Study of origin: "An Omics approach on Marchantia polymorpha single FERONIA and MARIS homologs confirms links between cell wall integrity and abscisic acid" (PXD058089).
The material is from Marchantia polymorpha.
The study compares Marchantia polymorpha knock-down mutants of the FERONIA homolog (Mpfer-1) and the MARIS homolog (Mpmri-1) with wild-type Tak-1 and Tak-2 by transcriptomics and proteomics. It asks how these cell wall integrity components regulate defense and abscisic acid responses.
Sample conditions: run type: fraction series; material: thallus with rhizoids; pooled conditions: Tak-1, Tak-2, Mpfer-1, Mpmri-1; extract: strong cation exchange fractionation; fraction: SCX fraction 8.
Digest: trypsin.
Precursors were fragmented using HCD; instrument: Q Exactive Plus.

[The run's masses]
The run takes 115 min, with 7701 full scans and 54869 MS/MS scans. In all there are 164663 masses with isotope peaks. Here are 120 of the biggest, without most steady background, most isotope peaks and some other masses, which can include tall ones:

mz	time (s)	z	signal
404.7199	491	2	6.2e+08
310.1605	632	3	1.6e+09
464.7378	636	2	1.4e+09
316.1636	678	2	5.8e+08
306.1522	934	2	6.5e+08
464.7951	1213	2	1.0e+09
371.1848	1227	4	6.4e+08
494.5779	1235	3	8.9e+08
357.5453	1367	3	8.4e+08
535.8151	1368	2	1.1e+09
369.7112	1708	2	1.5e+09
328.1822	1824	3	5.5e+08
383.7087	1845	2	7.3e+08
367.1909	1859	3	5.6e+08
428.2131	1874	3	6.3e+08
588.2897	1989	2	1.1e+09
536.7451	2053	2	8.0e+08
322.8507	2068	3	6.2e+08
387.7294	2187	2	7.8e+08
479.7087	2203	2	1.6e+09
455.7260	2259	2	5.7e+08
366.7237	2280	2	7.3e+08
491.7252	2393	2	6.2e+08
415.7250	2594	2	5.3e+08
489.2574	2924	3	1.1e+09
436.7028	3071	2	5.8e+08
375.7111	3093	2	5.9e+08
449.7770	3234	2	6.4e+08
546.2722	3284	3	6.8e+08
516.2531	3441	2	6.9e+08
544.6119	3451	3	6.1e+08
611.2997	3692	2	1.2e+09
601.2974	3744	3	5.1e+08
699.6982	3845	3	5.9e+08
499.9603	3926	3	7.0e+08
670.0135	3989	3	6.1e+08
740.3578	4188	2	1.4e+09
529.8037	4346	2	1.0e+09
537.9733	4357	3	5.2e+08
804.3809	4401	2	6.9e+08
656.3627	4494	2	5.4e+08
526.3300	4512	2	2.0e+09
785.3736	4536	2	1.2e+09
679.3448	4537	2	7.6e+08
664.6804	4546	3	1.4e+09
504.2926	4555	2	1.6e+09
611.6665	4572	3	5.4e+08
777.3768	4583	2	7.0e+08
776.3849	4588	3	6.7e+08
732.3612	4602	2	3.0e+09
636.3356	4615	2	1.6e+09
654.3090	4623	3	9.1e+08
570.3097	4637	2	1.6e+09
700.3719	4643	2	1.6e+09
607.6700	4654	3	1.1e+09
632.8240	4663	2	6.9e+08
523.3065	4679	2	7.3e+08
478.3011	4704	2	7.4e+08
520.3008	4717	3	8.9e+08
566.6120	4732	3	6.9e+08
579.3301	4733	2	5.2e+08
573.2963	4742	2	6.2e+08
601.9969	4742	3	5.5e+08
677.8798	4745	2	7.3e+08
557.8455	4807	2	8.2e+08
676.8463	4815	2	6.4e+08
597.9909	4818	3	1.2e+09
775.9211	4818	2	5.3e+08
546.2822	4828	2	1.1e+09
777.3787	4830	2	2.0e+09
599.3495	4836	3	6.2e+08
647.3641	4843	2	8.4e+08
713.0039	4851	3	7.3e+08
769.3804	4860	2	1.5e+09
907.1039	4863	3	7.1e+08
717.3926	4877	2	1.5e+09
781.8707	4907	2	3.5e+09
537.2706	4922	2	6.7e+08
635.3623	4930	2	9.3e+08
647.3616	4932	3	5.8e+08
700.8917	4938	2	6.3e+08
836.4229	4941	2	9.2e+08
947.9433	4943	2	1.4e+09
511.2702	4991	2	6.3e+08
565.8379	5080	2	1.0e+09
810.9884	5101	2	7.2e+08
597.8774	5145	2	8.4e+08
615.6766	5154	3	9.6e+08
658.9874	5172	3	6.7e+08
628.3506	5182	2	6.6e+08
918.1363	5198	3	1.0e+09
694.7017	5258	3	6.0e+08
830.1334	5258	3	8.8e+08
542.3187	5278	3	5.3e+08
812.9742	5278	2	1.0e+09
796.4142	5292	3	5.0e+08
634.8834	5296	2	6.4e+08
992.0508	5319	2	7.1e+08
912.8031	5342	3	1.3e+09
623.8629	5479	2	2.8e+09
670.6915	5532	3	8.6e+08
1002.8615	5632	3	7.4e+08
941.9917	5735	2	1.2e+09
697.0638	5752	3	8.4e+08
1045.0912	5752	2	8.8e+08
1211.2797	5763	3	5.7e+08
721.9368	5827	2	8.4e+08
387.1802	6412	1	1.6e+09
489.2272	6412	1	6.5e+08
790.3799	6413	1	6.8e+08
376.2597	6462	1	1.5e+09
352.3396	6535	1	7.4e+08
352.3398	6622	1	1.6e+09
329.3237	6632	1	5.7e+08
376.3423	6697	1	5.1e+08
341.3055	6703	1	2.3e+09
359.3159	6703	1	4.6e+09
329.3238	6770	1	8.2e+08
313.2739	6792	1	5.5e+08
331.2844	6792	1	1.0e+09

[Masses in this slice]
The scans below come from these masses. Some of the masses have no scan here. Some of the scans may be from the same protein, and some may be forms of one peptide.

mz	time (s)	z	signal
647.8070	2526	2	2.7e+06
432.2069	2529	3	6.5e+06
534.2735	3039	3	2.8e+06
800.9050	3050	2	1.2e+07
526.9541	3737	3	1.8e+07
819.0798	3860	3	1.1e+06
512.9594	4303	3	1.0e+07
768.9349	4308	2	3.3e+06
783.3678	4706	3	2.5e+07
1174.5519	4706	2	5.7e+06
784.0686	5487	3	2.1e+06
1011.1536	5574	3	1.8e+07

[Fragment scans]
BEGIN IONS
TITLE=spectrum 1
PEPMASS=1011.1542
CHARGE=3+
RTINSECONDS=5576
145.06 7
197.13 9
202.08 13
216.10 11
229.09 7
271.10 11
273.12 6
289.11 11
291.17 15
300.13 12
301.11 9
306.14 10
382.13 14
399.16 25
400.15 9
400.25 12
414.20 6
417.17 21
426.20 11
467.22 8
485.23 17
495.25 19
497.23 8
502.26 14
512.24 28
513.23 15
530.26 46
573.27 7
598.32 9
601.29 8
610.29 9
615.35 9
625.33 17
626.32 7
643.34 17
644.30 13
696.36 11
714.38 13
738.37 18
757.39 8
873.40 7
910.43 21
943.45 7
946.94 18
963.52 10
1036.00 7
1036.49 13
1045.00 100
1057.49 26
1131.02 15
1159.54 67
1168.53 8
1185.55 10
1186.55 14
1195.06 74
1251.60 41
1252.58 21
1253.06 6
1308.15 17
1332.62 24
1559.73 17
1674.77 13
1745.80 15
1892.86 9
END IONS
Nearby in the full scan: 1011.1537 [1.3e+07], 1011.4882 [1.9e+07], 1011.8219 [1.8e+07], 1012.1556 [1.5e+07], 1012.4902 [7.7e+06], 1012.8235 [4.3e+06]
Best candidate: SGGSQLLAGGDPVFADNLFQFGDKDGFGSK
Assignment confidence: 99%
Ions assigned: {"b2": 145.06, "int PV": 197.13, "b3": 202.08, "int SQ": 216.10, "b4-18": 271.10, "int GSQ": 273.12, "b4": 289.11, "y3": 291.17, "int ADN": 301.11, "b5-18": 399.16, "b5-17": 400.15, "int ADNL": 414.20, "b5": 417.17, "y5": 495.25, "a6": 502.26, "b6-18": 512.24, "b6-17": 513.23, "b6": 530.26, "a7": 615.35, "b7-18": 625.33, "b7-17": 626.32, "b7": 643.34, "int PVFADN": 644.30, "b8-18": 696.36, "b8": 714.38, "y7": 738.37, "y16^2": 873.40, "y9": 910.43, "b11": 943.45, "y17^2": 946.94, "y19-18^2": 1036.00, "y19-17^2": 1036.49, "y19^2": 1045.00, "y10": 1057.49, "y21^2": 1131.02, "y22^2": 1159.54, "y11-17": 1168.53, "y11": 1185.55, "y23-17^2": 1186.55, "y23^2": 1195.06, "y24^2": 1251.60, "y25^2": 1308.15, "y12": 1332.62, "y14": 1559.73, "y15": 1674.77, "y16": 1745.80, "y17": 1892.86}

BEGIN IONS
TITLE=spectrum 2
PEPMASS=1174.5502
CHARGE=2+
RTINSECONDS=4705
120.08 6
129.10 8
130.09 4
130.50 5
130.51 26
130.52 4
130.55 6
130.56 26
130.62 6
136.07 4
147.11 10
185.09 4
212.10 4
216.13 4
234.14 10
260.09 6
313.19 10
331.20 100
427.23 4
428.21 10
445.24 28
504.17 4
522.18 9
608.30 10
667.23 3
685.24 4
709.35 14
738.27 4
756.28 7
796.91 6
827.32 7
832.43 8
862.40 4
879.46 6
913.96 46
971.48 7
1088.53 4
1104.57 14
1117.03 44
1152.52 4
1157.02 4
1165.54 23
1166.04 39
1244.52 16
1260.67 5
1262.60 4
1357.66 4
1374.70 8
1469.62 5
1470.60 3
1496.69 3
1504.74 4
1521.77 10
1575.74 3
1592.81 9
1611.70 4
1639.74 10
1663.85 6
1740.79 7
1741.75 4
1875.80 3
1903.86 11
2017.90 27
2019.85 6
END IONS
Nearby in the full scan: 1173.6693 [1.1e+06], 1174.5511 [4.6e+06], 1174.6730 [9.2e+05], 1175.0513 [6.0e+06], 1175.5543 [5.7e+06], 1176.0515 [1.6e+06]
Best candidate: DGSFDYAAFNRPQGLTYNPSK
Assignment confidence: 99%
Ions assigned: {"Imm-F": 120.08, "y1-18": 129.10, "y1-17": 130.09, "Imm-Y": 136.07, "y1": 147.11, "int PS": 185.09, "int NP": 212.10, "y2-18": 216.13, "y2": 234.14, "b3": 260.09, "y3-18": 313.19, "y3": 331.20, "y4-18": 427.23, "y4-17": 428.21, "y4": 445.24, "b5-18": 504.17, "b5": 522.18, "y5": 608.30, "b6-18": 667.23, "b6": 685.24, "y6": 709.35, "b7-18": 738.27, "b7": 756.28, "y14^2": 796.91, "b8": 827.32, "y15^2": 832.43, "y8": 879.46, "y16^2": 913.96, "y17^2": 971.48, "y19^2": 1088.53, "y10": 1104.57, "y20^2": 1117.03, "precursor-18^2": 1165.54, "precursor-17^2": 1166.04, "b11": 1244.52, "y11": 1260.67, "y12": 1374.70, "y13-17": 1504.74, "y13": 1521.77, "y14": 1592.81, "b15": 1639.74, "y15": 1663.85, "b16": 1740.79, "b17": 1903.86, "b18": 2017.90}

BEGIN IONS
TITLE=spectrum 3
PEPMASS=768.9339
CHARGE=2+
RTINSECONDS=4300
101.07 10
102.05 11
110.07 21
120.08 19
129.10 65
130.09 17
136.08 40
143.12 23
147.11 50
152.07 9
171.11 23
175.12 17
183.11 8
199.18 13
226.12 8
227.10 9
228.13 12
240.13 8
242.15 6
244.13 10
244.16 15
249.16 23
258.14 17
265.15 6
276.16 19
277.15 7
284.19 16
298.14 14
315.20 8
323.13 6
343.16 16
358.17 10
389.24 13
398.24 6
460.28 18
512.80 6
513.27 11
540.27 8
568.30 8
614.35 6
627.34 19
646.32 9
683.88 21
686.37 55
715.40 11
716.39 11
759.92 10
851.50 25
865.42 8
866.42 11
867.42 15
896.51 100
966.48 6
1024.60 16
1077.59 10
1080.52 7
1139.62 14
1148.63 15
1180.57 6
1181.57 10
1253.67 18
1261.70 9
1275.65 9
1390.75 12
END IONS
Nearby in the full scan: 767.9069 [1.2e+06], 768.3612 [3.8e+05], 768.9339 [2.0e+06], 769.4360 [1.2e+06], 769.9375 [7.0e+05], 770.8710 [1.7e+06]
Best candidate: GLLNDKPIPEALEK
Assignment confidence: 99%
Ions assigned: {"Imm-E": 102.05, "y1-18": 129.10, "y1-17": 130.09, "a2": 143.12, "y1": 147.11, "b2": 171.11, "int PE": 227.10, "int LN": 228.13, "int DK": 244.13, "y2-18": 258.14, "y2": 276.16, "b3": 284.19, "int PEA": 298.14, "int LND": 343.16, "int NDK": 358.17, "y3": 389.24, "b4": 398.24, "y4": 460.28, "y9^2": 512.80, "b5": 513.27, "int PEALE": 540.27, "y11^2": 627.34, "y12^2": 683.88, "y6": 686.37, "precursor-18^2": 759.92, "b8": 851.50, "y8": 896.51, "y9": 1024.60, "b10": 1077.59, "y10": 1139.62, "b11": 1148.63, "y11": 1253.67, "b12": 1261.70, "b13": 1390.75}

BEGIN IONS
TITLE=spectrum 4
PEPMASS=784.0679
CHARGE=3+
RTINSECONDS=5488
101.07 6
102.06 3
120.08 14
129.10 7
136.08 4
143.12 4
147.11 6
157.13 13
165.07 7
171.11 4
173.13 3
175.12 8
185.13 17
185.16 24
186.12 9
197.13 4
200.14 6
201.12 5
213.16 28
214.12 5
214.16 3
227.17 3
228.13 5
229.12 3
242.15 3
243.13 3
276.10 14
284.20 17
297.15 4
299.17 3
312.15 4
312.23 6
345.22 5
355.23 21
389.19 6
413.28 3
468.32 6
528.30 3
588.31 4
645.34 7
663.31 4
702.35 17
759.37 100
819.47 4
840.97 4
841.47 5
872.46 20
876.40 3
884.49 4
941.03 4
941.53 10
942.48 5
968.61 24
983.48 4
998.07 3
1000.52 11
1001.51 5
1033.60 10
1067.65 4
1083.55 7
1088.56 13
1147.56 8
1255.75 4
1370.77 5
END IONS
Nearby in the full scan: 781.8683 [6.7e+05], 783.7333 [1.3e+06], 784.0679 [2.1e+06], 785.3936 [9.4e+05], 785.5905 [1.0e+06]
Best candidate: IVVTDLEGNFIM[Oxidation]QIGGGGGEGLR selected as M+2
Assignment confidence: 70%
Other possibilities: IVVTDLEGN[Deamidated]FIM[Oxidation]QIGGGGGEGLR selected as M+1 25%
The 1 Da shift has two readings: isotope or deamidation.
Ions assigned, taking the likeliest candidate: {"Imm-Q": 101.07, "Imm-E": 102.06, "Imm-F": 120.08, "int IG-28": 143.12, "int IG": 171.11, "int VT-28": 173.13, "y1": 175.12, "a2": 185.16, "int VT": 201.12, "b2": 213.16, "int IGG": 228.13, "int DL": 229.12, "int QI": 242.15, "int LE": 243.13, "int M[Oxidation]Q": 276.10, "int QIG": 299.17, "b3": 312.23, "y3": 345.22, "int IM[Oxidation]Q": 389.19, "b4": 413.28, "b5": 528.30, "y6": 588.31, "y7": 645.34, "y8": 702.35, "y9": 759.37, "y10": 872.46, "y11-17": 983.48, "y11": 1000.52, "y12-64": 1083.55, "b10": 1088.56, "y12": 1147.56}

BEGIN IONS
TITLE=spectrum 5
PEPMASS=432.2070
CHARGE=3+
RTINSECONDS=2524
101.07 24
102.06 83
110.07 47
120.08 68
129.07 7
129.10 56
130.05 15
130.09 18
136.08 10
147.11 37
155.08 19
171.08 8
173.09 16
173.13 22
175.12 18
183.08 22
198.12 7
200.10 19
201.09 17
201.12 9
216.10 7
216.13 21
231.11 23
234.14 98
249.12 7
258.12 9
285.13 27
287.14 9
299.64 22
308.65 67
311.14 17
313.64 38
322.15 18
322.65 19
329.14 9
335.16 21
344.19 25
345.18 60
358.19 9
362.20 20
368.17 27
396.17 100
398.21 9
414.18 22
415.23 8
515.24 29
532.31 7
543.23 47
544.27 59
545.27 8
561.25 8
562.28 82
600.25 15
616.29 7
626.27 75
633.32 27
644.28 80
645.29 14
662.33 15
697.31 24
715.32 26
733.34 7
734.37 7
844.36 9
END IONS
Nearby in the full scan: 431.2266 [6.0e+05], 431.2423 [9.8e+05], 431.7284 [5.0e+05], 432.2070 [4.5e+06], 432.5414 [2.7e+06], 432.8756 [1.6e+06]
Best candidate: EFHFTAEAQSK
Assignment confidence: 99%
Ions assigned: {"Imm-Q": 101.07, "a1": 102.06, "Imm-H": 110.07, "Imm-F": 120.08, "y1-18": 129.10, "y1-17": 130.09, "y1": 147.11, "y3-17^2": 173.09, "int AE-18": 183.08, "int AQ": 200.10, "int AE": 201.09, "int QS": 216.10, "y2-18": 216.13, "y2": 234.14, "a2": 249.12, "int FH": 285.13, "int AQS": 287.14, "y6-17^2": 308.65, "int EAQ-18": 311.14, "b5-18^2": 322.65, "int EAQ": 329.14, "y3-18": 344.19, "y3-17": 345.18, "y3": 362.20, "b3-18": 396.17, "b3": 414.18, "y4-18": 415.23, "b4-18": 543.23, "y5-18": 544.27, "b4": 561.25, "y5": 562.28, "y6-17": 616.29, "y6": 633.32, "b5-18": 644.28, "b6-18": 715.32, "b6": 733.34, "y7": 734.37, "b7-18": 844.36}

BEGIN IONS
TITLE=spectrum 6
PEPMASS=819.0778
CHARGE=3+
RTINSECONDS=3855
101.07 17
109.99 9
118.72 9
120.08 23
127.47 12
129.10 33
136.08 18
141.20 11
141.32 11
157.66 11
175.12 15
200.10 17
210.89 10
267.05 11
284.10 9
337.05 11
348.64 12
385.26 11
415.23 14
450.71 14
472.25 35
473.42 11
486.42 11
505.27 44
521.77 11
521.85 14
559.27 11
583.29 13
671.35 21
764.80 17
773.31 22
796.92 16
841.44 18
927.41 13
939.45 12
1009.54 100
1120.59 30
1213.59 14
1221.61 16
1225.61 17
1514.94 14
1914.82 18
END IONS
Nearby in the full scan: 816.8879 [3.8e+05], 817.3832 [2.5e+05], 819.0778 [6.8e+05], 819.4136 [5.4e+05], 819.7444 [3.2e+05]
Best candidate: AGFKDGPASSAQLSEPAGLAQGPNGK
Assignment confidence: 90%
Ions assigned: {"a2": 101.07, "Imm-F": 120.08, "y1-18": 129.10, "int AQ": 200.10, "y4": 415.23, "b10-18^2": 450.71, "y5": 472.25, "y11^2": 505.27, "b12^2": 559.27, "y6-17": 583.29, "y7": 671.35, "y9": 841.44, "y11": 1009.54, "y12-18": 1120.59, "b13-17": 1213.59, "y13": 1225.61}

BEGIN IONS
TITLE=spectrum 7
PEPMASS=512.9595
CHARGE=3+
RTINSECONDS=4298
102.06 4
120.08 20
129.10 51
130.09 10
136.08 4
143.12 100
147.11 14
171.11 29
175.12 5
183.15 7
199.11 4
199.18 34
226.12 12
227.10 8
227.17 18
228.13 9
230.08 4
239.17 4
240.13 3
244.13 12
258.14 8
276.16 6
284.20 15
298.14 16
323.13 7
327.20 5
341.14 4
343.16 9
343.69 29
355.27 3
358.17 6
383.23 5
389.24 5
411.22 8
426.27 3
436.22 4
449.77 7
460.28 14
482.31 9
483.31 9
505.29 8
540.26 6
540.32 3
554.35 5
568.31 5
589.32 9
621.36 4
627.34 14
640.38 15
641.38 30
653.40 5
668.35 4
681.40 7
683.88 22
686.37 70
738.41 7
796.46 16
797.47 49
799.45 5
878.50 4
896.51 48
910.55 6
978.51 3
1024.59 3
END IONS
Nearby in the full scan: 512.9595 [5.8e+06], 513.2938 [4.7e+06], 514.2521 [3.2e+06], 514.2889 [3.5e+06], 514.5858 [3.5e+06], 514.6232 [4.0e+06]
Same neutral mass as scan 3, in a different charge state and at about the same time. The peaks in common include scan 3's y1, y2, y3, y4, y6, y8, y11^2 and y12^2.
Best candidate: GLLNDKPIPEALEK
Assignment confidence: 99%
Ions assigned: {"Imm-E": 102.06, "y1-18": 129.10, "y1-17": 130.09, "a2": 143.12, "y1": 147.11, "b2": 171.11, "int PE-28": 199.11, "int LL-28": 199.18, "int PE": 227.10, "int LL": 227.17, "int LN": 228.13, "int ND": 230.08, "int DK": 244.13, "y2-18": 258.14, "y2": 276.16, "b3": 284.20, "int PEA": 298.14, "int LND": 343.16, "y6^2": 343.69, "int NDK": 358.17, "y3": 389.24, "int IPEA": 411.22, "y4": 460.28, "int PEALE": 540.26, "y5": 589.32, "int PIPEAL": 621.36, "y11^2": 627.34, "y6-18": 668.35, "y12^2": 683.88, "y6": 686.37, "b7": 738.41, "y7": 799.45, "y8-18": 878.50, "y8": 896.51}

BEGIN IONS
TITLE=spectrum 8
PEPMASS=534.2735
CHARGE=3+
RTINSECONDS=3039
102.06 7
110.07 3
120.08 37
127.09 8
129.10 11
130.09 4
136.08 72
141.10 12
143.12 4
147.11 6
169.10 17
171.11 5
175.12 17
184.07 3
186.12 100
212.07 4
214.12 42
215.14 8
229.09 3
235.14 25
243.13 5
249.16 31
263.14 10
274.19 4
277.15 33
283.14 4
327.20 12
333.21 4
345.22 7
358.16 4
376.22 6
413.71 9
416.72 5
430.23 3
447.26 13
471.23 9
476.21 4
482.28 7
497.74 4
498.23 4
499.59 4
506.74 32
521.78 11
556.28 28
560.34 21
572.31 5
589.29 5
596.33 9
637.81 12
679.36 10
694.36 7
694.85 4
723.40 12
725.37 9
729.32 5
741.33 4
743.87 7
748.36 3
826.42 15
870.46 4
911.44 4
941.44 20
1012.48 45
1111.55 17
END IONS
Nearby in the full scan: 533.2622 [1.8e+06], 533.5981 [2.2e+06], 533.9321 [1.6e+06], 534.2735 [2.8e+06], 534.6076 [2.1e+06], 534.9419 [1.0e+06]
Best candidate: NVLYVADTENHAVR
Assignment confidence: 99%
Ions assigned: {"Imm-E": 102.06, "Imm-H": 110.07, "Imm-Y": 136.08, "int VA-28": 143.12, "int VA": 171.11, "y1": 175.12, "a2": 186.12, "b2": 214.12, "int YV-28": 235.14, "int LY-28": 249.16, "int YV": 263.14, "y2": 274.19, "int LY": 277.15, "b3": 327.20, "y3": 345.22, "int VLY": 376.22, "y7^2": 413.71, "int LYVA": 447.26, "y8^2": 471.23, "y4": 482.28, "y9-18^2": 497.74, "y9-17^2": 498.23, "y9^2": 506.74, "y10^2": 556.28, "b5-17": 572.31, "y5": 596.33, "y11^2": 637.81, "y12^2": 694.36, "y6": 725.37, "y7": 826.42, "y8": 941.44, "y9": 1012.48, "y10": 1111.55}

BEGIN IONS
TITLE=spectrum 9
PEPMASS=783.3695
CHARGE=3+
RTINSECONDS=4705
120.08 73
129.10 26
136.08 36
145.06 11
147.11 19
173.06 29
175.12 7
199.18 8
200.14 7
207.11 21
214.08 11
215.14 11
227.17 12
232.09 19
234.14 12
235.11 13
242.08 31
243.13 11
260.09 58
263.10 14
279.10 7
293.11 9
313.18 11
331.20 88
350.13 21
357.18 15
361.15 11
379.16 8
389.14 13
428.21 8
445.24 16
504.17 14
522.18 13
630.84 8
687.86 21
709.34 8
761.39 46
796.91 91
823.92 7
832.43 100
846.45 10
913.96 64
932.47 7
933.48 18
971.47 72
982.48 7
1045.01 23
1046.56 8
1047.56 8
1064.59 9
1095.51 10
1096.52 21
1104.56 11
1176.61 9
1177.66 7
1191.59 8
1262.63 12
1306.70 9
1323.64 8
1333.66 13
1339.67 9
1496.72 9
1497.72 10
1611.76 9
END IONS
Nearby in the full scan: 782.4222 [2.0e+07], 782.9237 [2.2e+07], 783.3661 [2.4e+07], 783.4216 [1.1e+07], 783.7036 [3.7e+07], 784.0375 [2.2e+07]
Same neutral mass as scan 2, at another charge and at about the same time. Shared peaks include scan 2's y3, y4, y6, y10, y14^2, y15^2, y16^2 and y17^2.
Best candidate: DGSFDYAAFNRPQGLTYNPSK
Assignment confidence: 99%
Ions assigned: {"Imm-F": 120.08, "y1-18": 129.10, "Imm-Y": 136.08, "a2": 145.06, "y1": 147.11, "b2": 173.06, "int SF-28": 207.11, "int LT": 215.14, "a3": 232.09, "y2": 234.14, "int SF": 235.11, "b3-18": 242.08, "b3": 260.09, "int FD": 263.10, "int DY": 279.10, "y3-18": 313.18, "y3": 331.20, "int SFD": 350.13, "int TYN-18": 361.15, "int TYN": 379.16, "b4-18": 389.14, "y4-17": 428.21, "y4": 445.24, "b5-18": 504.17, "b5": 522.18, "y11^2": 630.84, "y12^2": 687.86, "y6": 709.34, "y13^2": 761.39, "y14^2": 796.91, "y15-17^2": 823.92, "y15^2": 832.43, "y16^2": 913.96, "y17^2": 971.47, "y18^2": 1045.01, "y10": 1104.56}

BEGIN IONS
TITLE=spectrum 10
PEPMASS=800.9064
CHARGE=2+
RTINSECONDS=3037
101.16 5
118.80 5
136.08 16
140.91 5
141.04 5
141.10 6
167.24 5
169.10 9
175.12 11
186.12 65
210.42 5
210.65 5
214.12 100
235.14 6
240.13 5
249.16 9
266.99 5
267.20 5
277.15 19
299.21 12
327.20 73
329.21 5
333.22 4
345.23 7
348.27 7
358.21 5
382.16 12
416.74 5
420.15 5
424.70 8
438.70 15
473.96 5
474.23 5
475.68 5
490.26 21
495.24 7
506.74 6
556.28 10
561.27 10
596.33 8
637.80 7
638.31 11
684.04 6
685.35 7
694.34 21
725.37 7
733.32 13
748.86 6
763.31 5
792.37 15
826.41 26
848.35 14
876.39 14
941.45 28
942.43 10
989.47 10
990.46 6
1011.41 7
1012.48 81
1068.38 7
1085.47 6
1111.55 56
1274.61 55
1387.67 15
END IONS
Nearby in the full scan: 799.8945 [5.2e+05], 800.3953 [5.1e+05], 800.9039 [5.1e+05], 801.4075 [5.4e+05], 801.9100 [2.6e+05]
Same neutral mass as scan 8, at another charge and at about the same time. Recurring here: scan 8's y7, y8, y9, y9^2, y10, y10^2, y11^2 and y12^2.
Best candidate: NVLYVADTENHAVR
Assignment confidence: 99%
Ions assigned: {"Imm-Y": 136.08, "y1": 175.12, "a2": 186.12, "b2": 214.12, "int LY-28": 249.16, "int LY": 277.15, "a3": 299.21, "b3": 327.20, "y3": 345.23, "b4": 490.26, "y9^2": 506.74, "y10^2": 556.28, "y5": 596.33, "y11^2": 637.80, "y11^2 M+1": 638.31, "y12-18^2": 685.35, "y12^2": 694.34, "y6": 725.37, "y7": 826.41, "y8": 941.45, "y9": 1012.48, "y10": 1111.55, "y11": 1274.61, "y12": 1387.67}

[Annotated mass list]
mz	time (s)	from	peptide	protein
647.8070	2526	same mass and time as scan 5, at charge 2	EFHFTAEAQSK	Thioredoxin domain-containing protein (A0A176WJR9)
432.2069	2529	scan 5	EFHFTAEAQSK	Thioredoxin domain-containing protein (A0A176WJR9)
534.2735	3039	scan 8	NVLYVADTENHAVR	Thioredoxin domain-containing protein (A0A176WJR9)
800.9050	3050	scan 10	NVLYVADTENHAVR	Thioredoxin domain-containing protein (A0A176WJR9)
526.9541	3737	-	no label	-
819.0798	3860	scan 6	AGFKDGPASSAQLSEPAGLAQGPNGK	Thioredoxin domain-containing protein (A0A176WJR9)
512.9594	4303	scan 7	GLLNDKPIPEALEK	Thioredoxin domain-containing protein (A0A176WJR9)
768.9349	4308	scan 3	GLLNDKPIPEALEK	Thioredoxin domain-containing protein (A0A176WJR9)
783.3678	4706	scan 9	DGSFDYAAFNRPQGLTYNPSK	Thioredoxin domain-containing protein (A0A176WJR9)
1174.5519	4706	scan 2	DGSFDYAAFNRPQGLTYNPSK	Thioredoxin domain-containing protein (A0A176WJR9)
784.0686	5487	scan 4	IVVTDLEGNFIM[Oxidation]QIGGGGGEGLR selected as M+2 (uncertain)	Thioredoxin domain-containing protein (A0A176WJR9)
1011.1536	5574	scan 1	SGGSQLLAGGDPVFADNLFQFGDKDGFGSK	Thioredoxin domain-containing protein (A0A176WJR9)

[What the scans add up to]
- Scans 1, 2, 3, 4, 5, 6, 7, 8, 9 and 10: 7 peptides of Thioredoxin domain-containing protein (AXG93_3218s1080, A0A176WJR9). These scans cover residues 595-608, 644-701, 823-852, 898-923 and 1000-1010 of its 1108 residues.